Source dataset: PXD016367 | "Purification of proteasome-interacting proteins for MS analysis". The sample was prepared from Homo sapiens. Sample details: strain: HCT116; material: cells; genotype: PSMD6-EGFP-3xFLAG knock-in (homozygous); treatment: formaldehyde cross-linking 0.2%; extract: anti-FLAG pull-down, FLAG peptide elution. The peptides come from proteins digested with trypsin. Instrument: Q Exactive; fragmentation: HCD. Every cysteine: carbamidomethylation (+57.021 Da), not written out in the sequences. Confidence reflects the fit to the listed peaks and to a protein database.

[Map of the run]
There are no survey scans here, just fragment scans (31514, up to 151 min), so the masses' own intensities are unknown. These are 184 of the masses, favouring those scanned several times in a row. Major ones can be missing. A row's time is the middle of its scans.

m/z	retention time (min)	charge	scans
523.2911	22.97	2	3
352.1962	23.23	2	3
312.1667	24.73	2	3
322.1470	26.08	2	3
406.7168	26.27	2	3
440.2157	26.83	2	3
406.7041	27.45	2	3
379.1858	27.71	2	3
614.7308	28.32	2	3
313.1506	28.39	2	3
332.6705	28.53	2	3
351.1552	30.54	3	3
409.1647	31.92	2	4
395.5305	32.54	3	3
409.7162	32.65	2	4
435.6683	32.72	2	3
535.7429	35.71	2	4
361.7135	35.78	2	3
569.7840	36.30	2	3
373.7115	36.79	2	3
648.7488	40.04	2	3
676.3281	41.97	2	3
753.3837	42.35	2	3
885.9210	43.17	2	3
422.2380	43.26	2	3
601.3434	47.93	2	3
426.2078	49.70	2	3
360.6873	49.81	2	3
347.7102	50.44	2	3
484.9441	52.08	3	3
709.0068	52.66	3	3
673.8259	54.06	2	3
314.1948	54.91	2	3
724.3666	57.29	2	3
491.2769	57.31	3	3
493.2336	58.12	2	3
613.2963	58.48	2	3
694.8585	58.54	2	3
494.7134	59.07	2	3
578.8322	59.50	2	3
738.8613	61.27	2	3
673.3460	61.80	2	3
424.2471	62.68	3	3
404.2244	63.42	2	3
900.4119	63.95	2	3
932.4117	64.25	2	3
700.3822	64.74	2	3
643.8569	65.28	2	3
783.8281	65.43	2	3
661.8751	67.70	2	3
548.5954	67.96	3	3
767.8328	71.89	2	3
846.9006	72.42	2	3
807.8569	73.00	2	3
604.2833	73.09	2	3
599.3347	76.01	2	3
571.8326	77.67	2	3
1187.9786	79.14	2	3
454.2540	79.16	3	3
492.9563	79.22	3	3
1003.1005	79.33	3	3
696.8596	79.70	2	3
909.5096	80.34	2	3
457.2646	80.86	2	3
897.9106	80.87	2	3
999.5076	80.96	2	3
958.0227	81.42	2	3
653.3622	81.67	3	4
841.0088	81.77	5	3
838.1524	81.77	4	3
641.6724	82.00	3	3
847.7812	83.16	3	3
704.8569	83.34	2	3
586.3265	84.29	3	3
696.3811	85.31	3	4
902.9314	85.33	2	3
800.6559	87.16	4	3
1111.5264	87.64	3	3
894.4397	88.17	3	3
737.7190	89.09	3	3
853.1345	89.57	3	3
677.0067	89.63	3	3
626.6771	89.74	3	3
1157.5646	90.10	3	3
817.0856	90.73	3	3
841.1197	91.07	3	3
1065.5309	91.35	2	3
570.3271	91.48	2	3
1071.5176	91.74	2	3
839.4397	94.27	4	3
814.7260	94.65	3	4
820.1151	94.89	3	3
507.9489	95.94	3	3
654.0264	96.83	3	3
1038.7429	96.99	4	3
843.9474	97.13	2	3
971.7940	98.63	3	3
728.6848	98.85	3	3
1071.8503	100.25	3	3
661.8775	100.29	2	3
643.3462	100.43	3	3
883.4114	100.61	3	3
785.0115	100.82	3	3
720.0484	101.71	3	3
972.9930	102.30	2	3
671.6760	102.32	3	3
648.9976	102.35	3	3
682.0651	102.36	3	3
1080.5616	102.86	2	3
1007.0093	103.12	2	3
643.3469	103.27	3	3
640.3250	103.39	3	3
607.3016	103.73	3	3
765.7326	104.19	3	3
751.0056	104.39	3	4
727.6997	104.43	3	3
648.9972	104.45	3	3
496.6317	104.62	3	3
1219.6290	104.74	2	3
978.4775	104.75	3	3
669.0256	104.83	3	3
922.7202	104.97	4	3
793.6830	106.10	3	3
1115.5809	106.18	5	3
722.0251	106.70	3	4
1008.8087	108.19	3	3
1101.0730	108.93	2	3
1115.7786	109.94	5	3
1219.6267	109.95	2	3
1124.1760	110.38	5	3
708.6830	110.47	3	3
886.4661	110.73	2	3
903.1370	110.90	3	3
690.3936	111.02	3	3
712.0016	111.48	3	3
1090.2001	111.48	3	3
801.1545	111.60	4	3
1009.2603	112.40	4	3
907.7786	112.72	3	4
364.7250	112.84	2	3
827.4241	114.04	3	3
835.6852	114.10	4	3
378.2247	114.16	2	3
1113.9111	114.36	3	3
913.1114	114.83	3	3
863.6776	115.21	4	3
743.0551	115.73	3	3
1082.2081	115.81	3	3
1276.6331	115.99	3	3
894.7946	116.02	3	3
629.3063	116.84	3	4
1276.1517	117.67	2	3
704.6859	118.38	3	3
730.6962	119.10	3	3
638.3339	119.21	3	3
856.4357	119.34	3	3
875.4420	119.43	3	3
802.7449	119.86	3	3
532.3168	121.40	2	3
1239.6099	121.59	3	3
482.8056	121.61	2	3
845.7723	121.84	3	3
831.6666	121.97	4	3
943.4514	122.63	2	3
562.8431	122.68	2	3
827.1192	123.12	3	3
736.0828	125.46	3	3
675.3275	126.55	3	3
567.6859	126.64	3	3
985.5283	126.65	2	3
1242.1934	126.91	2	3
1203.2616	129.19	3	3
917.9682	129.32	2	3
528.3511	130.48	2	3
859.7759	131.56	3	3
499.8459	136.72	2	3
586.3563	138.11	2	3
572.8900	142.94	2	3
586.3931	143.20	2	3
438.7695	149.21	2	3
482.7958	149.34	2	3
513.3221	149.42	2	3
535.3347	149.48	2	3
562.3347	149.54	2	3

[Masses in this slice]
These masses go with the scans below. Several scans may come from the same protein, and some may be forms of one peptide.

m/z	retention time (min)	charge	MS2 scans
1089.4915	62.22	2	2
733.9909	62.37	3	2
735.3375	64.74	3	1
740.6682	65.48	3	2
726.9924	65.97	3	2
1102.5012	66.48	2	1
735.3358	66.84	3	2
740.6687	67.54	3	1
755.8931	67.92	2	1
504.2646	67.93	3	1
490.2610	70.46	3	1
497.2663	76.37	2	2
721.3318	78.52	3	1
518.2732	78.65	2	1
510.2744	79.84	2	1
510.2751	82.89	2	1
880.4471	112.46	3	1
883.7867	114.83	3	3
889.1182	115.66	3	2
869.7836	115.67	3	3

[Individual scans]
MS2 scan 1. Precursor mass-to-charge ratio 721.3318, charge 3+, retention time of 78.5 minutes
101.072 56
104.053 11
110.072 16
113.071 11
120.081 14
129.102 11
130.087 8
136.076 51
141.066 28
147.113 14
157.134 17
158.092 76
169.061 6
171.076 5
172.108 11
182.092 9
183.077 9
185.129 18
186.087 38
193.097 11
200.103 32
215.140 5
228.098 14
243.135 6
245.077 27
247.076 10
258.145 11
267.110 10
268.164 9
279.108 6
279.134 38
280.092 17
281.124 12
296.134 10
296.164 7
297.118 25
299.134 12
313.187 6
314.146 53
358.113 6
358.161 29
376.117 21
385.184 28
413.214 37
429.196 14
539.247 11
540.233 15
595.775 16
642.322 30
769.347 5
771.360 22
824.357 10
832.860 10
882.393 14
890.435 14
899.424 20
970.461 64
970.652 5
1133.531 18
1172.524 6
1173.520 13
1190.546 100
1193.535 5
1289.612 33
Interpreted peaks: 147.113 [y1+], 413.214 [y3+], 642.322 [y5+], 771.360 [y6+], 899.424 [y7+], 970.461 [y8+], 1133.531 [y9+], 1190.546 [y10+], 595.775 [y10++], 1289.612 [y11+], 832.860 [y14++], 186.087 [b2+], 314.146 [b3+], 385.184 [b4+], 129.102 [y1-H2O+], 130.087 [y1-NH3+], 258.145 [y2-H2O+], 882.393 [y7-NH3+], 1172.524 [y10-H2O+], 1173.520 [y10-NH3+], 824.357 [y14-NH3++], 169.061 [b2-NH3+], 296.134 [b3-H2O+], 297.118 [b3-NH3+], 158.092 [a2+], 157.134 [AI-CO internal], 172.108 [AQ-CO internal], 185.129 [AI internal], 200.103 [AQ internal], 215.140 [IE-CO internal], 243.135 [IE internal], 245.077 [ED internal], 247.076 [DM internal], 267.110 [HE internal], 313.187 [QAI internal], 358.161 [IED internal], 376.117 [EDM internal], 429.196 [AIED internal], 101.072 [Q immonium], 104.053 [M immonium], 110.072 [H immonium], 136.076 [Y immonium]
Peptide: NAQAIEDMVGYAQETQHEK (confidence 0.99)
Source protein: 26S proteasome non-ATPase regulatory subunit 1 (PSMD1, Q99460)

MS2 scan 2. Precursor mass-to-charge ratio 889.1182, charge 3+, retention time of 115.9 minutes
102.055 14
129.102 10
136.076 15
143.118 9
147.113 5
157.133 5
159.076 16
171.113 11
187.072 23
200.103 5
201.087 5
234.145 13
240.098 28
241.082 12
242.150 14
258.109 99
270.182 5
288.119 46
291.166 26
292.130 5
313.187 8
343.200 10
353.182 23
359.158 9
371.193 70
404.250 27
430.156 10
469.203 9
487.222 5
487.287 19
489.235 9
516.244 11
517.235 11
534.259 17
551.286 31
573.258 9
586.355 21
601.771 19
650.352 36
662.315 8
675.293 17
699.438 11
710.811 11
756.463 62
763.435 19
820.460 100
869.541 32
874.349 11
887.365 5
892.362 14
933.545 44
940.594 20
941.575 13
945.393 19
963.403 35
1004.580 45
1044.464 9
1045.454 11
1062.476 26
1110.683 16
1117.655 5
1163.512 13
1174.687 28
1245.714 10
Interpreted peaks: 147.113 [y1+], 234.145 [y2+], 291.166 [y3+], 404.250 [y4+], 551.286 [y5+], 650.352 [y6+], 763.435 [y7+], 820.460 [y8+], 933.545 [y9+], 1004.580 [y10+], 1117.655 [y11+], 1174.687 [y12+], 1245.714 [y13+], 258.109 [b2+], 371.193 [b3+], 534.259 [b4+], 662.315 [b5+], 892.362 [b7+], 963.403 [b8+], 1062.476 [b9+], 1163.512 [b10+], 129.102 [y1-H2O+], 487.287 [y5-CH4SO+], 586.355 [y6-CH4SO+], 699.438 [y7-CH4SO+], 756.463 [y8-CH4SO+], 869.541 [y9-CH4SO+], 1110.683 [y12-CH4SO+], 240.098 [b2-H2O+], 241.082 [b2-NH3+], 353.182 [b3-H2O+], 516.244 [b4-H2O+], 874.349 [b7-H2O+], 945.393 [b8-H2O+], 1044.464 [b9-H2O+], 1045.454 [b9-NH3+], 343.200 [a3+], 143.118 [AV-CO internal], 159.076 [TG internal], 171.113 [AV internal], 187.072 [DA internal], 200.103 [AAG internal], 201.087 [EA internal], 242.150 [AGL internal], 270.182 [GLV internal], 288.119 [TGE internal], 292.130 [YQ internal], 313.187 [AAGL internal], 359.158 [TGEA internal], 430.156 [QDDA internal], 102.055 [E immonium], 136.076 [Y immonium]
Peptide: (ac)-TNLYQDDAVTGEAAGLALGLVM(ox)LGSK (confidence 0.80)
Source protein: 26S proteasome non-ATPase regulatory subunit 1 (PSMD1, Q99460), if the peptide is right

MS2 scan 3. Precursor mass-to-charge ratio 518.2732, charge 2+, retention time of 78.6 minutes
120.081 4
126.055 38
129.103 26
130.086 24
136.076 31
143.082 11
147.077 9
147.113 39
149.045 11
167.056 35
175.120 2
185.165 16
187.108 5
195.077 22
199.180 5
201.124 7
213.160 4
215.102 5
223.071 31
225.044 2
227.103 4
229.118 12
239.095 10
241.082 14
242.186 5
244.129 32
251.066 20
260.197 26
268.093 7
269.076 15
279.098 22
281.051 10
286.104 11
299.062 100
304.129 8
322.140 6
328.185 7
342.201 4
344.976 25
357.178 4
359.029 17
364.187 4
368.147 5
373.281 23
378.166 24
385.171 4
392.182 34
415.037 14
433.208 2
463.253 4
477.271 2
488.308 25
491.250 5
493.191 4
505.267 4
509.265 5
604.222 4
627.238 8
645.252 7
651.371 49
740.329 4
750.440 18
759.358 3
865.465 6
Interpreted peaks: 147.113 [y1+], 260.197 [y2+], 373.281 [y3+], 488.308 [y4+], 651.371 [y5+], 750.440 [y6+], 865.465 [y7+], 286.104 [b2+], 385.171 [b3+], 129.103 [y1-H2O+], 130.086 [y1-NH3+], 242.186 [y2-H2O+], 268.093 [b2-H2O+], 269.076 [b2-NH3+], 368.147 [b3-NH3+], 645.252 [b5-H2O+], 143.082 [a1+], 357.178 [a3+], 509.265 [p-H2O++], 342.201 [DLL internal], 378.166 [DVY internal], 392.182 [YDL internal], 491.250 [VYDL internal], 493.191 [DVYD internal], 505.267 [YDLL internal], 136.076 [Y immonium]
Peptide: (ac)-QDVYDLLK (confidence 0.85)
Source protein: 26S proteasome non-ATPase regulatory subunit 1 (PSMD1, Q99460)

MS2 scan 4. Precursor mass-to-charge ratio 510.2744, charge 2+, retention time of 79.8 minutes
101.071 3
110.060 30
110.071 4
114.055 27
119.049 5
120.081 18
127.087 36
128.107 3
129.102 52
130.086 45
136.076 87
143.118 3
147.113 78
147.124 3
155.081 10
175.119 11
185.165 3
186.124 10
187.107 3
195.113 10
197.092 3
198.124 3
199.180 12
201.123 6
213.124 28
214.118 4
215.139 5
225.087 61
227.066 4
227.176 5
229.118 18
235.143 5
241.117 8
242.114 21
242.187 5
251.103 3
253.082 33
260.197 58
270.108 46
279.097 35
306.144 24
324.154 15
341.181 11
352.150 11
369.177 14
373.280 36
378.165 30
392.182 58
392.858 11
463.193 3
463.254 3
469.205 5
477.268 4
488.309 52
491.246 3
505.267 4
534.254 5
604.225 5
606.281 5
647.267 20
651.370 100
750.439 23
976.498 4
Against scan 3, this peptide measures about 16.00 Da lighter. Shared peaks include scan 3's y1+, y2+, y3+, y4+, y5+ and y6+. Moved by the same mass: that scan's b2+ to 270.108, b3+ to 369.177.
Interpreted peaks: 147.113 [y1+], 260.197 [y2+], 373.280 [y3+], 488.309 [y4+], 651.370 [y5+], 750.439 [y6+], 155.081 [b1+], 270.108 [b2+], 369.177 [b3+], 647.267 [b5+], 129.102 [y1-H2O+], 130.086 [y1-NH3+], 242.187 [y2-H2O+], 253.082 [b2-NH3+], 352.150 [b3-NH3+], 127.087 [a1+], 242.114 [a2+], 341.181 [a3+], 199.180 [LL-CO internal], 201.123 [DL-CO internal], 227.176 [LL internal], 229.118 [DL internal], 251.103 [YD-CO internal], 279.097 [YD internal], 378.165 [DVY internal], 392.182 [YDL internal], 505.267 [YDLL internal], 101.071 [Q immonium], 136.076 [Y immonium]
Peptide: (+26)-QDVYDLLK (confidence 0.90)
Source protein: 26S proteasome non-ATPase regulatory subunit 1 (PSMD1, Q99460)

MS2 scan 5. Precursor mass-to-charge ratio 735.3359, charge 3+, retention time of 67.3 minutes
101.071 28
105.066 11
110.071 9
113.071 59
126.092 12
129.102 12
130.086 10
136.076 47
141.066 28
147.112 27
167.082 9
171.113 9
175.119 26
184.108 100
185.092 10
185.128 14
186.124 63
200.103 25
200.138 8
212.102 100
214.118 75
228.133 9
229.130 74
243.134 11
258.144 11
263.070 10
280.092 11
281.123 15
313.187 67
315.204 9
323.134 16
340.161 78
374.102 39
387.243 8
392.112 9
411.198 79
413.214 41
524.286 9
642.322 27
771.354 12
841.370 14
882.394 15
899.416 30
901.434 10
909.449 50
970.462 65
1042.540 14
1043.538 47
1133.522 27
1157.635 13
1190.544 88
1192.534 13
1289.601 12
Relative to scan 1, this peptide measures about 42.01 Da heavier. The peaks in common include scan 1's y3+, y5+, y6+, y7+, y8+, y9+, y10+ and y11+.
Interpreted peaks: 147.112 [y1+], 413.214 [y3+], 642.322 [y5+], 771.354 [y6+], 899.416 [y7+], 970.462 [y8+], 1133.522 [y9+], 1190.544 [y10+], 1289.601 [y11+], 141.066 [b1+], 212.102 [b2+], 340.161 [b3+], 411.198 [b4+], 524.286 [b5+], 129.102 [y1-H2O+], 130.086 [y1-NH3+], 258.144 [y2-H2O+], 882.394 [y7-NH3+], 323.134 [b3-NH3+], 113.071 [a1+], 184.108 [a2+], 185.128 [AI internal], 200.103 [AQ internal], 243.134 [IE internal], 263.070 [DM(ox) internal], 313.187 [QAI internal], 374.102 [EDM(ox)-H2O internal], 392.112 [EDM(ox) internal], 101.071 [Q immonium], 110.071 [H immonium], 136.076 [Y immonium]
Peptide: (+26)-NAQAIEDM(ox)VGYAQETQHEK (confidence 0.90)
Source protein: 26S proteasome non-ATPase regulatory subunit 1 (PSMD1, Q99460)

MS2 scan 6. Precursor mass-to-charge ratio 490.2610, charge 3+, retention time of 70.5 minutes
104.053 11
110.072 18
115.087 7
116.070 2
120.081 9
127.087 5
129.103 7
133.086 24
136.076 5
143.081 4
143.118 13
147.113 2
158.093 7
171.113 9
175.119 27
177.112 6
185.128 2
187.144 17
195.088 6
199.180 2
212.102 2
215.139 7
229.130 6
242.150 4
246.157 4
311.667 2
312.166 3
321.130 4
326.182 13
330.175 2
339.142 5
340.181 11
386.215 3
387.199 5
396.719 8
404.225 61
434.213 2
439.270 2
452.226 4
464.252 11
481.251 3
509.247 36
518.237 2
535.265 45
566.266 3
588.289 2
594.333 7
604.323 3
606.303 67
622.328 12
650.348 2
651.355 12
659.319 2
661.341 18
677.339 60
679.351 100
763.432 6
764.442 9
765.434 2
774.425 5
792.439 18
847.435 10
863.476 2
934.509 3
Interpreted peaks: 175.119 [y1+], 246.157 [y2+], 404.225 [y4+], 535.265 [y5+], 606.303 [y6+], 677.339 [y7+], 847.435 [y9+], 195.088 [b2+], 339.142 [b4+], 452.226 [b5+], 509.247 [b6+], 622.328 [b7+], 311.667 [b7++], 679.351 [b8+], 340.181 [b8++], 792.439 [b9+], 396.719 [b9++], 863.476 [b10+], 934.509 [b11+], 158.093 [y1-NH3+], 229.130 [y2-NH3+], 330.175 [y3-NH3+], 386.215 [y4-H2O+], 387.199 [y4-NH3+], 518.237 [y5-NH3+], 588.289 [y6-H2O+], 321.130 [b4-H2O+], 434.213 [b5-H2O+], 604.323 [b7-H2O+], 661.341 [b8-H2O+], 774.425 [b9-H2O+], 481.251 [a6+], 594.333 [a7+], 651.355 [a8+], 764.442 [a9+], 115.087 [AA-CO internal], 143.081 [AA internal], 143.118 [LG-CO internal], 171.113 [LG internal], 185.128 [LA internal], 242.150 [GLA internal], 104.053 [M immonium], 110.072 [H immonium]
Peptide: HGGSLGLGLAAMGTAR (confidence 0.99)
Source protein: 26S proteasome non-ATPase regulatory subunit 1 (PSMD1, Q99460)

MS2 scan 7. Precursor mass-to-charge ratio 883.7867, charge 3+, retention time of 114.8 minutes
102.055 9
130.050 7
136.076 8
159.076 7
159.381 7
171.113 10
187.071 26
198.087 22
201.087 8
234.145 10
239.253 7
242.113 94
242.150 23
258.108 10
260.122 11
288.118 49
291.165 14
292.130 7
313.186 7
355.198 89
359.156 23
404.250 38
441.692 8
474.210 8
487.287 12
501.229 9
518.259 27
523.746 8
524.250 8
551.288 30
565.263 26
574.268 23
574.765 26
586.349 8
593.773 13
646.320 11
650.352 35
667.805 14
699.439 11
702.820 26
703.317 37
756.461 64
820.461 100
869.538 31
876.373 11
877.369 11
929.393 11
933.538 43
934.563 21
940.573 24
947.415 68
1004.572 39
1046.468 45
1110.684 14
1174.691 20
Interpreted peaks: 234.145 [y2+], 291.165 [y3+], 404.250 [y4+], 551.288 [y5+], 650.352 [y6+], 820.461 [y8+], 933.538 [y9+], 1004.572 [y10+], 1174.691 [y12+], 242.113 [b2+], 355.198 [b3+], 518.259 [b4+], 646.320 [b5+], 876.373 [b7+], 947.415 [b8+], 1046.468 [b9+], 487.287 [y5-CH4SO+], 699.439 [y7-CH4SO+], 756.461 [y8-CH4SO+], 1110.684 [y12-CH4SO+], 501.229 [b4-NH3+], 929.393 [b8-H2O+], 159.076 [TG internal], 171.113 [AV internal], 187.071 [DA internal], 201.087 [EA internal], 242.150 [AGL internal], 258.108 [GEA internal], 288.118 [TGE internal], 292.130 [YQ internal], 313.186 [AAGL internal], 359.156 [TGEA internal], 102.055 [E immonium], 136.076 [Y immonium], 877.369 [b7+ 13C]
Peptide: (+26)-TNLYQDDAVTGEAAGLALGLVM(ox)LGSK (confidence 0.85)
Source protein: 26S proteasome non-ATPase regulatory subunit 1 (PSMD1, Q99460)

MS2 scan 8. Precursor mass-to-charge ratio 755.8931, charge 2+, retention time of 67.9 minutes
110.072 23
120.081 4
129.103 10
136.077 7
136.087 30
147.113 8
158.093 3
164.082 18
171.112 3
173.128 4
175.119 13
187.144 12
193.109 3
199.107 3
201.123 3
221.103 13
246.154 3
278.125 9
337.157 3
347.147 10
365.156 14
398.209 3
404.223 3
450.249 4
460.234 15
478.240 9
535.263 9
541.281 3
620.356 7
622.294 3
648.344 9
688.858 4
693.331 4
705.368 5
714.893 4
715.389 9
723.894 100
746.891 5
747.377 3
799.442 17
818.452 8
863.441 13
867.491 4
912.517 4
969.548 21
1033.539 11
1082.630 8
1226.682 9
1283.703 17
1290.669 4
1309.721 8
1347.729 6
Relative to scan 6, the neutral mass is about 42.01 Da heavier. The peaks in common include scan 6's y1+, y2+ and y4+.
Interpreted peaks: 175.119 [y1+], 246.154 [y2+], 404.223 [y4+], 622.294 [y6+], 693.331 [y7+], 863.441 [y9+], 1033.539 [y11+], 1290.669 [y14+], 164.082 [b1+], 221.103 [b2+], 278.125 [b3+], 365.156 [b4+], 478.240 [b5+], 535.263 [b6+], 648.344 [b7+], 705.368 [b8+], 818.452 [b9+], 158.093 [y1-NH3+], 799.442 [y9-CH4SO+], 969.548 [y11-CH4SO+], 1082.630 [y12-CH4SO+], 1226.682 [y14-CH4SO+], 1283.703 [y15-CH4SO+], 347.147 [b4-H2O+], 460.234 [b5-H2O+], 136.087 [a1+], 193.109 [a2+], 450.249 [a5+], 723.894 [p-CH4SO++], 746.891 [p-H2O++], 747.377 [p-NH3++], 171.112 [LG internal], 173.128 [SL-CO internal], 201.123 [SL internal], 110.072 [H immonium]
Peptide: (+26)-HGGSLGLGLAAM(ox)GTAR (confidence 0.85)
Source protein: 26S proteasome non-ATPase regulatory subunit 1 (PSMD1, Q99460)

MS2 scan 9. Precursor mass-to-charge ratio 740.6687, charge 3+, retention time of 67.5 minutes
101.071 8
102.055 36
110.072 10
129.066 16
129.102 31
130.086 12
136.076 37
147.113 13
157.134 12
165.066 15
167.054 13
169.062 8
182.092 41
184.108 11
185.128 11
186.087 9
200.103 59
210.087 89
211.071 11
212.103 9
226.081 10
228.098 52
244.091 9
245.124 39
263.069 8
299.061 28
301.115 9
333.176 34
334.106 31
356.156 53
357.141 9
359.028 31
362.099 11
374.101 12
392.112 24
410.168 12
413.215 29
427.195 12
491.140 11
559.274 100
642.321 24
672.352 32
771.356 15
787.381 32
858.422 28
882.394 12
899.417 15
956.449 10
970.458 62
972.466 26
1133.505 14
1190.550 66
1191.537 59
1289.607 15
Relative to scan 5, the neutral mass is about 16.00 Da heavier. Shared peaks include scan 5's y3+, y5+, y6+, y7+, y8+, y9+, y10+ and y11+. Shifted by that mass: that scan's b2+ to 228.098, b3+ to 356.156, b4+ to 427.195.
Interpreted peaks: 147.113 [y1+], 413.215 [y3+], 642.321 [y5+], 771.356 [y6+], 899.417 [y7+], 970.458 [y8+], 1133.505 [y9+], 1190.550 [y10+], 1289.607 [y11+], 228.098 [b2+], 356.156 [b3+], 427.195 [b4+], 129.102 [y1-H2O+], 130.086 [y1-NH3+], 882.394 [y7-NH3+], 210.087 [b2-H2O+], 211.071 [b2-NH3+], 410.168 [b4-NH3+], 129.066 [a1+], 200.103 [a2+], 157.134 [AI-CO internal], 185.128 [AI internal], 263.069 [DM(ox) internal], 374.101 [EDM(ox)-H2O internal], 392.112 [EDM(ox) internal], 101.071 [Q immonium], 102.055 [E immonium], 110.072 [H immonium], 136.076 [Y immonium]
Peptide: (ac)-NAQAIEDM(ox)VGYAQETQHEK (confidence 0.85)
Source protein: 26S proteasome non-ATPase regulatory subunit 1 (PSMD1, Q99460)

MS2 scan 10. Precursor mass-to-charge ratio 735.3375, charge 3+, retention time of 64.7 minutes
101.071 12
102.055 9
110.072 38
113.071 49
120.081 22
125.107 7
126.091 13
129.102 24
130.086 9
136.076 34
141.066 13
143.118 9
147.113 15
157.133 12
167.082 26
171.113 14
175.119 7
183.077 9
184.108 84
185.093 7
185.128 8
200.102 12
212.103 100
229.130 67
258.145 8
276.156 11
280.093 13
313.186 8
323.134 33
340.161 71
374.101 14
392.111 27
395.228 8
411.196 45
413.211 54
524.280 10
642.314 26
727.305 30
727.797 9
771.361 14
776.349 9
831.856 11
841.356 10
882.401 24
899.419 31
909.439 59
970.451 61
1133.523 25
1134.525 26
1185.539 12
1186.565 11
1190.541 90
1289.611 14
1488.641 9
Same precursor as scan 5, but 3 min earlier. Shared peaks include that scan's y3+, y5+, y6+, y7+, y8+, y9+, y10+ and y11+.
Interpreted peaks: 147.113 [y1+], 276.156 [y2+], 413.211 [y3+], 642.314 [y5+], 771.361 [y6+], 899.419 [y7+], 970.451 [y8+], 1133.523 [y9+], 1190.541 [y10+], 1289.611 [y11+], 776.349 [y13++], 141.066 [b1+], 212.103 [b2+], 340.161 [b3+], 411.196 [b4+], 524.280 [b5+], 129.102 [y1-H2O+], 130.086 [y1-NH3+], 258.145 [y2-H2O+], 882.401 [y7-NH3+], 831.856 [y14-H2O++], 323.134 [b3-NH3+], 113.071 [a1+], 184.108 [a2+], 157.133 [AI-CO internal], 185.128 [AI internal], 200.102 [AQ internal], 313.186 [QAI internal], 374.101 [EDM(ox)-H2O internal], 392.111 [EDM(ox) internal], 101.071 [Q immonium], 102.055 [E immonium], 110.072 [H immonium], 136.076 [Y immonium], 1134.525 [y9+ 13C]
Peptide: (+26)-NAQAIEDM(ox)VGYAQETQHEK (confidence 0.90)
Source protein: 26S proteasome non-ATPase regulatory subunit 1 (PSMD1, Q99460)

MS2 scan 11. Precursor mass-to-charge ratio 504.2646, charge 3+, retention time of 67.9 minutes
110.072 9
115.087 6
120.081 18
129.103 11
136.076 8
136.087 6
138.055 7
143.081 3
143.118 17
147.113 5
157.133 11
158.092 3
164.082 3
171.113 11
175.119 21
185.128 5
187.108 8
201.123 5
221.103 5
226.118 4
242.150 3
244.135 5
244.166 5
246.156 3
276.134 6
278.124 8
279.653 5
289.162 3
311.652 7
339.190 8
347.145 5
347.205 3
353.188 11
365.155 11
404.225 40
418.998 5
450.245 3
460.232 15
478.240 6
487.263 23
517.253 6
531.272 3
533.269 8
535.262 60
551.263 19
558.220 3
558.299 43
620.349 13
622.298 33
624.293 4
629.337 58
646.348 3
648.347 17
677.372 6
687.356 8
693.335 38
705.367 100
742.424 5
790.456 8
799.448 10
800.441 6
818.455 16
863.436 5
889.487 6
The same neutral mass as scan 8, at another charge and at about the same time. Recurring here: scan 8's b8+, b9+, y1+, y2+, y4+, y6+, y7+ and y9+.
Interpreted peaks: 175.119 [y1+], 246.156 [y2+], 347.205 [y3+], 404.225 [y4+], 551.263 [y5+], 276.134 [y5++], 622.298 [y6+], 311.652 [y6++], 693.335 [y7+], 863.436 [y9+], 164.082 [b1+], 221.103 [b2+], 278.124 [b3+], 365.155 [b4+], 478.240 [b5+], 535.262 [b6+], 648.347 [b7+], 705.367 [b8+], 353.188 [b8++], 818.455 [b9+], 889.487 [b10+], 158.092 [y1-NH3+], 487.263 [y5-CH4SO+], 244.135 [y5-CH4SO++], 558.299 [y6-CH4SO+], 279.653 [y6-CH4SO++], 629.337 [y7-CH4SO+], 742.424 [y8-CH4SO+], 347.145 [b4-H2O+], 460.232 [b5-H2O+], 517.253 [b6-H2O+], 687.356 [b8-H2O+], 800.441 [b9-H2O+], 136.087 [a1+], 450.245 [a5+], 620.349 [a7+], 677.372 [a8+], 790.456 [a9+], 115.087 [AA-CO internal], 143.081 [AA internal], 143.118 [LG-CO internal], 157.133 [LA-CO internal], 171.113 [LG internal], 185.128 [LA internal], 201.123 [SL internal], 242.150 [GLA internal], 110.072 [H immonium]
Peptide: (+26)-HGGSLGLGLAAM(ox)GTAR (confidence 0.85)
Source protein: 26S proteasome non-ATPase regulatory subunit 1 (PSMD1, Q99460)

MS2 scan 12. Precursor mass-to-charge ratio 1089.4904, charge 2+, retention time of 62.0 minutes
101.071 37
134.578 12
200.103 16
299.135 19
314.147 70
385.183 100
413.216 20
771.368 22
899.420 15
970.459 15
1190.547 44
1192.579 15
Relative to scan 1, the neutral mass is about 15.99 Da heavier. Recurring here: scan 1's b3+, b4+, y3+, y6+, y7+, y8+ and y10+.
Interpreted peaks: 413.216 [y3+], 771.368 [y6+], 899.420 [y7+], 970.459 [y8+], 1190.547 [y10+], 314.147 [b3+], 385.183 [b4+], 200.103 [AQ internal], 101.071 [Q immonium]
Peptide: NAQAIEDM(ox)VGYAQETQHEK (confidence 0.90)
Source protein: 26S proteasome non-ATPase regulatory subunit 1 (PSMD1, Q99460)

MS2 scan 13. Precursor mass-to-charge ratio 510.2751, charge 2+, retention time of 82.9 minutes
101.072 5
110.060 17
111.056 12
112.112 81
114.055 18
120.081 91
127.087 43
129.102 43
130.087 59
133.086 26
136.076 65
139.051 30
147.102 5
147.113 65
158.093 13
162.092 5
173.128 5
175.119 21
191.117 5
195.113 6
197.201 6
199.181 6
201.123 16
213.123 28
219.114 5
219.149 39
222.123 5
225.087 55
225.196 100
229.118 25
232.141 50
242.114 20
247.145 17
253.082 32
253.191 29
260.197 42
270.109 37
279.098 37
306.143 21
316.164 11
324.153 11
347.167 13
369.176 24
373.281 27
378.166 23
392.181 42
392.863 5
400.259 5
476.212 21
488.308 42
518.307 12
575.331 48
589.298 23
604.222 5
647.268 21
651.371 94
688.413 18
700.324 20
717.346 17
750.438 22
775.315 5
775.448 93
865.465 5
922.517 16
Same precursor as scan 4, but 3 min later. Shared peaks include scan 4's b3+, b5+, y1+, y2+, y3+, y4+, y5+ and y6+.
Interpreted peaks: 147.113 [y1+], 260.197 [y2+], 373.281 [y3+], 488.308 [y4+], 651.371 [y5+], 750.438 [y6+], 865.465 [y7+], 270.109 [b2+], 369.176 [b3+], 647.268 [b5+], 129.102 [y1-H2O+], 130.087 [y1-NH3+], 253.082 [b2-NH3+], 127.087 [a1+], 242.114 [a2+], 378.166 [DVY internal], 392.181 [YDL internal], 101.072 [Q immonium], 136.076 [Y immonium]
Peptide: (+26)-QDVYDLLK (confidence 0.90)
Source protein: 26S proteasome non-ATPase regulatory subunit 1 (PSMD1, Q99460)

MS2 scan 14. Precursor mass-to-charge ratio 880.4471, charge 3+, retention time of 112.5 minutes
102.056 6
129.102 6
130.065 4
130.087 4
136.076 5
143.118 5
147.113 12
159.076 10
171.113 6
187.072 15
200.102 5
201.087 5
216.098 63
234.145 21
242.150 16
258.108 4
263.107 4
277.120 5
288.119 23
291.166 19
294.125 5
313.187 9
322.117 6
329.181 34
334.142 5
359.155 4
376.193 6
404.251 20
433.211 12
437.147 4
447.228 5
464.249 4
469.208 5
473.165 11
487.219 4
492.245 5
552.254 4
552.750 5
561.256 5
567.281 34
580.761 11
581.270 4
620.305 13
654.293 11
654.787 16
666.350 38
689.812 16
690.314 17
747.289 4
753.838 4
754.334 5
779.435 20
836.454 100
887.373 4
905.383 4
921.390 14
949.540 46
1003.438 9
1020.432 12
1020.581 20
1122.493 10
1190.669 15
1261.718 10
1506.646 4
Against scan 7, the neutral mass is about 10.02 Da lighter. Shared peaks include that scan's y2+, y3+ and y4+.
Interpreted peaks: 147.113 [y1+], 234.145 [y2+], 291.166 [y3+], 404.251 [y4+], 567.281 [y5+], 666.350 [y6+], 779.435 [y7+], 836.454 [y8+], 949.540 [y9+], 1020.581 [y10+], 1261.718 [y13+], 216.098 [b2+], 329.181 [b3+], 492.245 [b4+], 620.305 [b5+], 921.390 [b8+], 129.102 [y1-H2O+], 130.087 [y1-NH3+], 1003.438 [b9-NH3+], 464.249 [a4+], 143.118 [AV-CO internal], 159.076 [TG internal], 171.113 [AV internal], 187.072 [DA internal], 200.102 [AAG internal], 201.087 [EA internal], 242.150 [AGL internal], 258.108 [GEA internal], 263.107 [VM(diox) internal], 277.120 [M(diox)L internal], 288.119 [TGE internal], 313.187 [AAGL internal], 334.142 [M(diox)LG internal], 359.155 [TGEA internal], 376.193 [LVM(diox) internal], 433.211 [GLVM(diox) internal], 102.056 [E immonium], 136.076 [Y immonium]
Peptide: TNLYQDDAVTGEAAGLALGLVM(diox)LGSK (confidence 0.90)
Source protein: 26S proteasome non-ATPase regulatory subunit 1 (PSMD1, Q99460)

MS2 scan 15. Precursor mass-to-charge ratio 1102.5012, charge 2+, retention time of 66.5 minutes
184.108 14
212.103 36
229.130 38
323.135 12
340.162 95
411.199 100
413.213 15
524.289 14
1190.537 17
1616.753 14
Interpreted peaks: 413.213 [y3+], 1190.537 [y10+], 212.103 [b2+], 340.162 [b3+], 411.199 [b4+], 524.289 [b5+], 323.135 [b3-NH3+], 184.108 [a2+]
Peptide: (+26)-NAQAIEDM(ox)VGYAQETQHEK (confidence 0.40)
Source protein: 26S proteasome non-ATPase regulatory subunit 1 (PSMD1, Q99460), if the peptide is right

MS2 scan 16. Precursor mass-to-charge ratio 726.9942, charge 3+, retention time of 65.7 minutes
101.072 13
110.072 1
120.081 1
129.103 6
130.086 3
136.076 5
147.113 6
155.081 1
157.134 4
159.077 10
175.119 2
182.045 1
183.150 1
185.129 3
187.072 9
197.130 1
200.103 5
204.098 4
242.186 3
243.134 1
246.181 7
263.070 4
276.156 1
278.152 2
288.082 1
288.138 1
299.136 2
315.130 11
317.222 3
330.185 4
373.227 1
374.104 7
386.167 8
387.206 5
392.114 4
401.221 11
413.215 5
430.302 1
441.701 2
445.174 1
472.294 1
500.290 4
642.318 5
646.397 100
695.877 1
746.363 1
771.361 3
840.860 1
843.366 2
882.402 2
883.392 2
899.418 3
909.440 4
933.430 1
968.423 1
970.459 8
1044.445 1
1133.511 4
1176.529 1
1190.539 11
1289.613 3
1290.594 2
Compared with scan 12, the neutral mass is about 0.99 Da heavier. Shared peaks include that scan's y3+, y6+, y7+, y8+ and y10+.
Interpreted peaks: 147.113 [y1+], 276.156 [y2+], 413.215 [y3+], 642.318 [y5+], 771.361 [y6+], 899.418 [y7+], 970.459 [y8+], 1133.511 [y9+], 1190.539 [y10+], 1289.613 [y11+], 840.860 [y14++], 187.072 [b2+], 315.130 [b3+], 386.167 [b4+], 129.103 [y1-H2O+], 130.086 [y1-NH3+], 882.402 [y7-NH3+], 441.701 [y7-NH3++], 159.077 [a2+], 374.104 [EDM(ox)-H2O internal], 392.114 [EDM(ox) internal], 101.072 [Q immonium], 110.072 [H immonium], 136.076 [Y immonium]
Peptide: N(deam)AQAIEDM(ox)VGYAQETQHEK (confidence 0.95)
Source protein: 26S proteasome non-ATPase regulatory subunit 1 (PSMD1, Q99460)

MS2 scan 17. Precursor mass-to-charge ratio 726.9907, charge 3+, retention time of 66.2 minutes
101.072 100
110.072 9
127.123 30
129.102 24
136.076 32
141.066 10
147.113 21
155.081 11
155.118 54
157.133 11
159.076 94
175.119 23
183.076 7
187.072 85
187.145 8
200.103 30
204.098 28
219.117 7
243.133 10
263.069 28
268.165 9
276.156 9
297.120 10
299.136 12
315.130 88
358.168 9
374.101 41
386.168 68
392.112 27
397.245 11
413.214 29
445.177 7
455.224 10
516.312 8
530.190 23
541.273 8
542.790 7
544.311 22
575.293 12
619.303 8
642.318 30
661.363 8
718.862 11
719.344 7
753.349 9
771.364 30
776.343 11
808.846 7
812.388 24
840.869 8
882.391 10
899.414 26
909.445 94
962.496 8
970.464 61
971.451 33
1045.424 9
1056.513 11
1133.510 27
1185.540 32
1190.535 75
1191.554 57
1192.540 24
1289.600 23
The same precursor as scan 16. Shared peaks include scan 16's y5+, y6+, y7+, y8+, y9+, y10+, y11+ and y14++.
Interpreted peaks: 147.113 [y1+], 276.156 [y2+], 413.214 [y3+], 541.273 [y4+], 642.318 [y5+], 771.364 [y6+], 899.414 [y7+], 970.464 [y8+], 1133.510 [y9+], 1190.535 [y10+], 1289.600 [y11+], 776.343 [y13++], 840.869 [y14++], 187.072 [b2+], 315.130 [b3+], 386.168 [b4+], 129.102 [y1-H2O+], 753.349 [y6-H2O+], 882.391 [y7-NH3+], 297.120 [b3-H2O+], 159.076 [a2+], 200.103 [AQ internal], 243.133 [IE internal], 263.069 [DM(ox) internal], 374.101 [EDM(ox)-H2O internal], 392.112 [EDM(ox) internal], 101.072 [Q immonium], 110.072 [H immonium], 136.076 [Y immonium]
Peptide: N(deam)AQAIEDM(ox)VGYAQETQHEK (confidence 0.98)
Source protein: 26S proteasome non-ATPase regulatory subunit 1 (PSMD1, Q99460)

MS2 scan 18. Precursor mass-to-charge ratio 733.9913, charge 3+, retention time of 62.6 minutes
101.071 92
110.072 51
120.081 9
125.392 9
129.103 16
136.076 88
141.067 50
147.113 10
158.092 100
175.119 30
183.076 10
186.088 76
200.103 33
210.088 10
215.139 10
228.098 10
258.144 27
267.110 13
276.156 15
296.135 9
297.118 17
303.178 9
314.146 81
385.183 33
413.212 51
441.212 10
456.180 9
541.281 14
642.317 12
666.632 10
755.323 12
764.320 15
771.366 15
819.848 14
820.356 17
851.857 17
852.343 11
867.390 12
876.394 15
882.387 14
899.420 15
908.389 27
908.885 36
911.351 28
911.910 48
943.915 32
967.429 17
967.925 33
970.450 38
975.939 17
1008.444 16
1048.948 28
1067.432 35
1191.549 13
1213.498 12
Compared with scan 12, this peptide measures about 21.99 Da heavier. Shared peaks include that scan's b3+, b4+, y3+, y6+, y7+ and y8+.
Interpreted peaks: 147.113 [y1+], 276.156 [y2+], 413.212 [y3+], 541.281 [y4+], 642.317 [y5+], 771.366 [y6+], 899.420 [y7+], 970.450 [y8+], 851.857 [y14++], 908.389 [y15++], 943.915 [y16++], 186.088 [b2+], 314.146 [b3+], 385.183 [b4+], 764.320 [b7+], 911.351 [b8+], 1067.432 [b10+], 129.103 [y1-H2O+], 258.144 [y2-H2O+], 882.387 [y7-NH3+], 441.212 [y7-H2O++], 876.394 [y15-CH4SO++], 911.910 [y16-CH4SO++], 296.135 [b3-H2O+], 297.118 [b3-NH3+], 1213.498 [b11-NH3+], 158.092 [a2+], 200.103 [AQ internal], 267.110 [HE internal], 101.071 [Q immonium], 110.072 [H immonium], 136.076 [Y immonium], 908.885 [y15++ 13C]
Peptide: NAQAIEDM(ox)VGYAQETQHEK with a sodium ion in place of a proton (+21.982 Da) (unlocalised) (confidence 0.90)
Source protein: 26S proteasome non-ATPase regulatory subunit 1 (PSMD1, Q99460)

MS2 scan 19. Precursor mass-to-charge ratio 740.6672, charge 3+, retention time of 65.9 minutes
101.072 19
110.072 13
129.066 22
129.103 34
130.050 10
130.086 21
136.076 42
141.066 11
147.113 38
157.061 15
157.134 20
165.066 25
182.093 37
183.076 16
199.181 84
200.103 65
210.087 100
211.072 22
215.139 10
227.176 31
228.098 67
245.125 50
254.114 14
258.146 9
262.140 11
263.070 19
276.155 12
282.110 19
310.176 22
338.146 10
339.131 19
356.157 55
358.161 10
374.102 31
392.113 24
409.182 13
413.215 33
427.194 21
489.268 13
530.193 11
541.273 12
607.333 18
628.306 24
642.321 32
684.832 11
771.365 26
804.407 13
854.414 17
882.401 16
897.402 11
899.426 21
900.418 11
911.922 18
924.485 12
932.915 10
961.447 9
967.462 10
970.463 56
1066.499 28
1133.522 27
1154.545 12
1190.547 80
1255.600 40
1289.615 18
Same precursor as scan 9, but 2 min earlier. Recurring here: that scan's y3+, y5+, y6+, y7+, y8+, y9+, y10+ and y11+.
Interpreted peaks: 147.113 [y1+], 276.155 [y2+], 413.215 [y3+], 541.273 [y4+], 642.321 [y5+], 771.365 [y6+], 899.426 [y7+], 970.463 [y8+], 1133.522 [y9+], 1190.547 [y10+], 1289.615 [y11+], 897.402 [y15++], 932.915 [y16++], 157.061 [b1+], 228.098 [b2+], 356.157 [b3+], 427.194 [b4+], 129.103 [y1-H2O+], 130.086 [y1-NH3+], 258.146 [y2-H2O+], 882.401 [y7-NH3+], 210.087 [b2-H2O+], 211.072 [b2-NH3+], 338.146 [b3-H2O+], 339.131 [b3-NH3+], 409.182 [b4-H2O+], 129.066 [a1+], 200.103 [a2+], 263.070 [DM(ox) internal], 358.161 [IED internal], 374.102 [EDM(ox)-H2O internal], 392.113 [EDM(ox) internal], 101.072 [Q immonium], 110.072 [H immonium], 136.076 [Y immonium]
Peptide: (ac)-NAQAIEDM(ox)VGYAQETQHEK (confidence 0.85)
Source protein: 26S proteasome non-ATPase regulatory subunit 1 (PSMD1, Q99460)

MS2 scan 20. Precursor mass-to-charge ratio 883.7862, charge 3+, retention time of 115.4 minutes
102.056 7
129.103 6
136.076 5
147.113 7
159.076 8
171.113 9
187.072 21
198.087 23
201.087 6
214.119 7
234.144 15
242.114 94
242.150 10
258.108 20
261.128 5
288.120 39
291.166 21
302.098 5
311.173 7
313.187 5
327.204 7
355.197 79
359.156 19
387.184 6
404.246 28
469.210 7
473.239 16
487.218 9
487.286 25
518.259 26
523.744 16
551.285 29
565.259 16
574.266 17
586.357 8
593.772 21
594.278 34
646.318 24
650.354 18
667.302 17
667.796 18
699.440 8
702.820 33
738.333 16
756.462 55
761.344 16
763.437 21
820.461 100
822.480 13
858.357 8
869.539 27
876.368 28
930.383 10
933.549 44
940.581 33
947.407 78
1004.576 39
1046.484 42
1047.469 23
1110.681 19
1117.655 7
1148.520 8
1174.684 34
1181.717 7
Same precursor as scan 7. Recurring here: scan 7's y3+, y4+, y5+, y6+, y8+, y9+, y10+ and y12+.
Interpreted peaks: 147.113 [y1+], 234.144 [y2+], 291.166 [y3+], 404.246 [y4+], 551.285 [y5+], 650.354 [y6+], 763.437 [y7+], 820.461 [y8+], 933.549 [y9+], 1004.576 [y10+], 1117.655 [y11+], 1174.684 [y12+], 242.114 [b2+], 355.197 [b3+], 518.259 [b4+], 646.318 [b5+], 761.344 [b6+], 876.368 [b7+], 947.407 [b8+], 1046.484 [b9+], 129.103 [y1-H2O+], 487.286 [y5-CH4SO+], 586.357 [y6-CH4SO+], 699.440 [y7-CH4SO+], 756.462 [y8-CH4SO+], 869.539 [y9-CH4SO+], 940.581 [y10-CH4SO+], 1110.681 [y12-CH4SO+], 1181.717 [y13-CH4SO+], 858.357 [b7-H2O+], 930.383 [b8-NH3+], 214.119 [a2+], 327.204 [a3+], 159.076 [TG internal], 171.113 [AV internal], 187.072 [DA internal], 201.087 [EA internal], 242.150 [AGL internal], 258.108 [GEA internal], 261.128 [M(ox)L internal], 288.120 [TGE internal], 302.098 [DDA internal], 313.187 [AAGL internal], 359.156 [TGEA internal], 387.184 [DAVT internal], 102.056 [E immonium], 136.076 [Y immonium]
Peptide: (+26)-TNLYQDDAVTGEAAGLALGLVM(ox)LGSK (confidence 0.85)
Source protein: 26S proteasome non-ATPase regulatory subunit 1 (PSMD1, Q99460)

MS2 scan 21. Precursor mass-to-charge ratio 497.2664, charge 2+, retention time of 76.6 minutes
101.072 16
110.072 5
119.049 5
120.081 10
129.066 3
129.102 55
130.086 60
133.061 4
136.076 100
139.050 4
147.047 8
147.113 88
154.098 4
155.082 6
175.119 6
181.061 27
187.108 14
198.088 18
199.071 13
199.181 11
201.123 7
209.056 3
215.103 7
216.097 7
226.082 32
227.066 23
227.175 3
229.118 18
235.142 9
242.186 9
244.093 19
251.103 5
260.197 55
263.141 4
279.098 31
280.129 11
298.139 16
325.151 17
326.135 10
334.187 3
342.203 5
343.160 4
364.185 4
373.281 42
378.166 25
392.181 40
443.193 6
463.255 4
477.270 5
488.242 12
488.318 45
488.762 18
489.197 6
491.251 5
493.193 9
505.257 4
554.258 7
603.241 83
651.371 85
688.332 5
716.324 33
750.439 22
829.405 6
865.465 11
Compared with scan 4, this peptide measures about 26.02 Da lighter. The peaks in common include scan 4's y1+, y2+, y3+, y5+ and y6+. Moved by the same mass: that scan's b2+ to 244.093, b3+ to 343.160.
Interpreted peaks: 147.113 [y1+], 260.197 [y2+], 373.281 [y3+], 651.371 [y5+], 750.439 [y6+], 865.465 [y7+], 244.093 [b2+], 343.160 [b3+], 129.102 [y1-H2O+], 130.086 [y1-NH3+], 242.186 [y2-H2O+], 226.082 [b2-H2O+], 227.066 [b2-NH3+], 325.151 [b3-H2O+], 326.135 [b3-NH3+], 489.197 [b4-NH3+], 603.241 [b5-H2O+], 716.324 [b6-H2O+], 829.405 [b7-H2O+], 101.072 [a1+], 216.097 [a2+], 187.108 [DV-CO internal], 199.181 [LL-CO internal], 201.123 [DL-CO internal], 215.103 [DV internal], 227.175 [LL internal], 229.118 [DL internal], 235.142 [VY-CO internal], 251.103 [YD-CO internal], 263.141 [VY internal], 279.098 [YD internal], 342.203 [DLL internal], 378.166 [DVY internal], 392.181 [YDL internal], 491.251 [VYDL internal], 493.193 [DVYD internal], 136.076 [Y immonium]
Peptide: QDVYDLLK (confidence 0.99)
Source protein: 26S proteasome non-ATPase regulatory subunit 1 (PSMD1, Q99460)

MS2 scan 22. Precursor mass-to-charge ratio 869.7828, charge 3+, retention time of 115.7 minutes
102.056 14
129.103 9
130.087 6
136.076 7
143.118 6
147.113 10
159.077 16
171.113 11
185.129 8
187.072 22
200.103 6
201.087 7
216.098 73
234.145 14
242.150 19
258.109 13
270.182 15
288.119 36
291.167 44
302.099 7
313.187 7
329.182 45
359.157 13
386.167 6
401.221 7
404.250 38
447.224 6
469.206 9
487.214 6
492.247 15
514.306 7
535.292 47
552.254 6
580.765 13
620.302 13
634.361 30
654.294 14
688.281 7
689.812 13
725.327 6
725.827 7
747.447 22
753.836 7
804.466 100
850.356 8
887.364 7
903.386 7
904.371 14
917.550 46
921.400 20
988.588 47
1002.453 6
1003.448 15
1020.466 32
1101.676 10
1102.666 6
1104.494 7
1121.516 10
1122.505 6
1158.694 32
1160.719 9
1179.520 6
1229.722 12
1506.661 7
Relative to scan 14, the neutral mass is about 31.99 Da lighter. The peaks in common include that scan's b3+, b4+, b5+, b8+, y1+, y2+, y3+ and y4+. Shifted by that mass: that scan's y5+ to 535.292, y6+ to 634.361, y7+ to 747.447, y8+ to 804.466, y9+ to 917.550.
Interpreted peaks: 147.113 [y1+], 234.145 [y2+], 291.167 [y3+], 404.250 [y4+], 535.292 [y5+], 634.361 [y6+], 747.447 [y7+], 804.466 [y8+], 917.550 [y9+], 988.588 [y10+], 1101.676 [y11+], 1158.694 [y12+], 1229.722 [y13+], 216.098 [b2+], 329.182 [b3+], 492.247 [b4+], 620.302 [b5+], 850.356 [b7+], 921.400 [b8+], 1020.466 [b9+], 1121.516 [b10+], 1506.661 [b15+], 129.103 [y1-H2O+], 130.087 [y1-NH3+], 903.386 [b8-H2O+], 904.371 [b8-NH3+], 1002.453 [b9-H2O+], 1104.494 [b10-NH3+], 143.118 [AV-CO internal], 159.077 [TG internal], 171.113 [AV internal], 185.129 [LA internal], 187.072 [DA internal], 200.103 [AAG internal], 201.087 [EA internal], 242.150 [AGL internal], 258.109 [GEA internal], 270.182 [GLV internal], 288.119 [TGE internal], 302.099 [DDA internal], 313.187 [AAGL internal], 359.157 [TGEA internal], 401.221 [GLVM internal], 102.056 [E immonium], 136.076 [Y immonium]
Peptide: TNLYQDDAVTGEAAGLALGLVMLGSK (confidence 0.99)
Source protein: 26S proteasome non-ATPase regulatory subunit 1 (PSMD1, Q99460)

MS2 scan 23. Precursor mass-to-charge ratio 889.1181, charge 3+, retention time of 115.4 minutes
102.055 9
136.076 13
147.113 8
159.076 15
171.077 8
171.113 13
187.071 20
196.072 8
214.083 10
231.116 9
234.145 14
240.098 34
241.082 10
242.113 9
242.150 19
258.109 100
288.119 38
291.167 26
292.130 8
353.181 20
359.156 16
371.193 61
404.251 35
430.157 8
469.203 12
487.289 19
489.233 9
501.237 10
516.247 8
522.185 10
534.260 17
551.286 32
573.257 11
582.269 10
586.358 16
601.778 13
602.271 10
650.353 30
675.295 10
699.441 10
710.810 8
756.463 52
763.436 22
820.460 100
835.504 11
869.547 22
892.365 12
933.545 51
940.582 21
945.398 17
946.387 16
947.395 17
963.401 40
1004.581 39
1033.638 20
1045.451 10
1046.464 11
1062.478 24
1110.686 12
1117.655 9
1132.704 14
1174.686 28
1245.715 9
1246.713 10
Relative to scan 7, the neutral mass is about 15.99 Da heavier. Shared peaks include scan 7's y3+, y4+, y5+, y6+, y8+, y9+, y10+ and y12+. Moved by the same mass: that scan's b2+ to 258.109, b3+ to 371.193, b4+ to 534.260, b7+ to 892.365, b8+ to 963.401.
Interpreted peaks: 147.113 [y1+], 234.145 [y2+], 291.167 [y3+], 404.251 [y4+], 551.286 [y5+], 650.353 [y6+], 763.436 [y7+], 820.460 [y8+], 933.545 [y9+], 1004.581 [y10+], 1117.655 [y11+], 1174.686 [y12+], 1245.715 [y13+], 258.109 [b2+], 371.193 [b3+], 534.260 [b4+], 892.365 [b7+], 963.401 [b8+], 1062.478 [b9+], 487.289 [y5-CH4SO+], 586.358 [y6-CH4SO+], 699.441 [y7-CH4SO+], 756.463 [y8-CH4SO+], 869.547 [y9-CH4SO+], 940.582 [y10-CH4SO+], 1110.686 [y12-CH4SO+], 240.098 [b2-H2O+], 241.082 [b2-NH3+], 353.181 [b3-H2O+], 516.247 [b4-H2O+], 945.398 [b8-H2O+], 946.387 [b8-NH3+], 1045.451 [b9-NH3+], 159.076 [TG internal], 171.113 [AV internal], 187.071 [DA internal], 242.150 [AGL internal], 288.119 [TGE internal], 292.130 [YQ internal], 359.156 [TGEA internal], 430.157 [QDDA internal], 522.185 [YQDD internal], 102.055 [E immonium], 136.076 [Y immonium], 947.395 [b8-NH3+ 13C], 1246.713 [y13+ 13C]
Peptide: (ac)-TNLYQDDAVTGEAAGLALGLVM(ox)LGSK (confidence 0.80)
Source protein: 26S proteasome non-ATPase regulatory subunit 1 (PSMD1, Q99460), if the peptide is right

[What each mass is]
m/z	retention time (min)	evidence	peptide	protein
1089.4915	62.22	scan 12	NAQAIEDM(ox)VGYAQETQHEK	PSMD1
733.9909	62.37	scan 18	NAQAIEDM(ox)VGYAQETQHEK and a sodium ion in place of a proton (+21.982 Da), position not fixed by the fragments	PSMD1
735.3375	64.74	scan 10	(+26)-NAQAIEDM(ox)VGYAQETQHEK	PSMD1
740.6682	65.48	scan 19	(ac)-NAQAIEDM(ox)VGYAQETQHEK	PSMD1
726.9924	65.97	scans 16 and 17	N(deam)AQAIEDM(ox)VGYAQETQHEK	PSMD1
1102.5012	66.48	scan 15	(+26)-NAQAIEDM(ox)VGYAQETQHEK (only a guess)	PSMD1, if the peptide is right
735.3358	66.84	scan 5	(+26)-NAQAIEDM(ox)VGYAQETQHEK	PSMD1
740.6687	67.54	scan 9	(ac)-NAQAIEDM(ox)VGYAQETQHEK	PSMD1
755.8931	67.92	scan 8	(+26)-HGGSLGLGLAAM(ox)GTAR	PSMD1
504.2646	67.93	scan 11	(+26)-HGGSLGLGLAAM(ox)GTAR	PSMD1
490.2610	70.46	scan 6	HGGSLGLGLAAMGTAR	PSMD1
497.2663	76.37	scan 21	QDVYDLLK	PSMD1
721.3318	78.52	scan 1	NAQAIEDMVGYAQETQHEK	PSMD1
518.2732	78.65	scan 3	(ac)-QDVYDLLK	PSMD1
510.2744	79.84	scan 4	(+26)-QDVYDLLK	PSMD1
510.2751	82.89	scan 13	(+26)-QDVYDLLK	PSMD1
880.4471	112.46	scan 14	TNLYQDDAVTGEAAGLALGLVM(diox)LGSK	PSMD1
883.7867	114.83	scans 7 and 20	(+26)-TNLYQDDAVTGEAAGLALGLVM(ox)LGSK	PSMD1
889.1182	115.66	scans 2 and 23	(ac)-TNLYQDDAVTGEAAGLALGLVM(ox)LGSK (uncertain)	PSMD1, if the peptide is right
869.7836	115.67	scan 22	TNLYQDDAVTGEAAGLALGLVMLGSK	PSMD1

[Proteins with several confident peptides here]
- Scans 1, 3, 4, 5, 6, 7, 8, 9, 10, 11, 12, 13, 14, 16, 17, 18, 19, 20, 21 and 22: 4 peptides of 26S proteasome non-ATPase regulatory subunit 1 (PSMD1, Q99460). These scans cover residues 475-543 of its 953 residues. Scans 2, 15 and 23 may belong here too.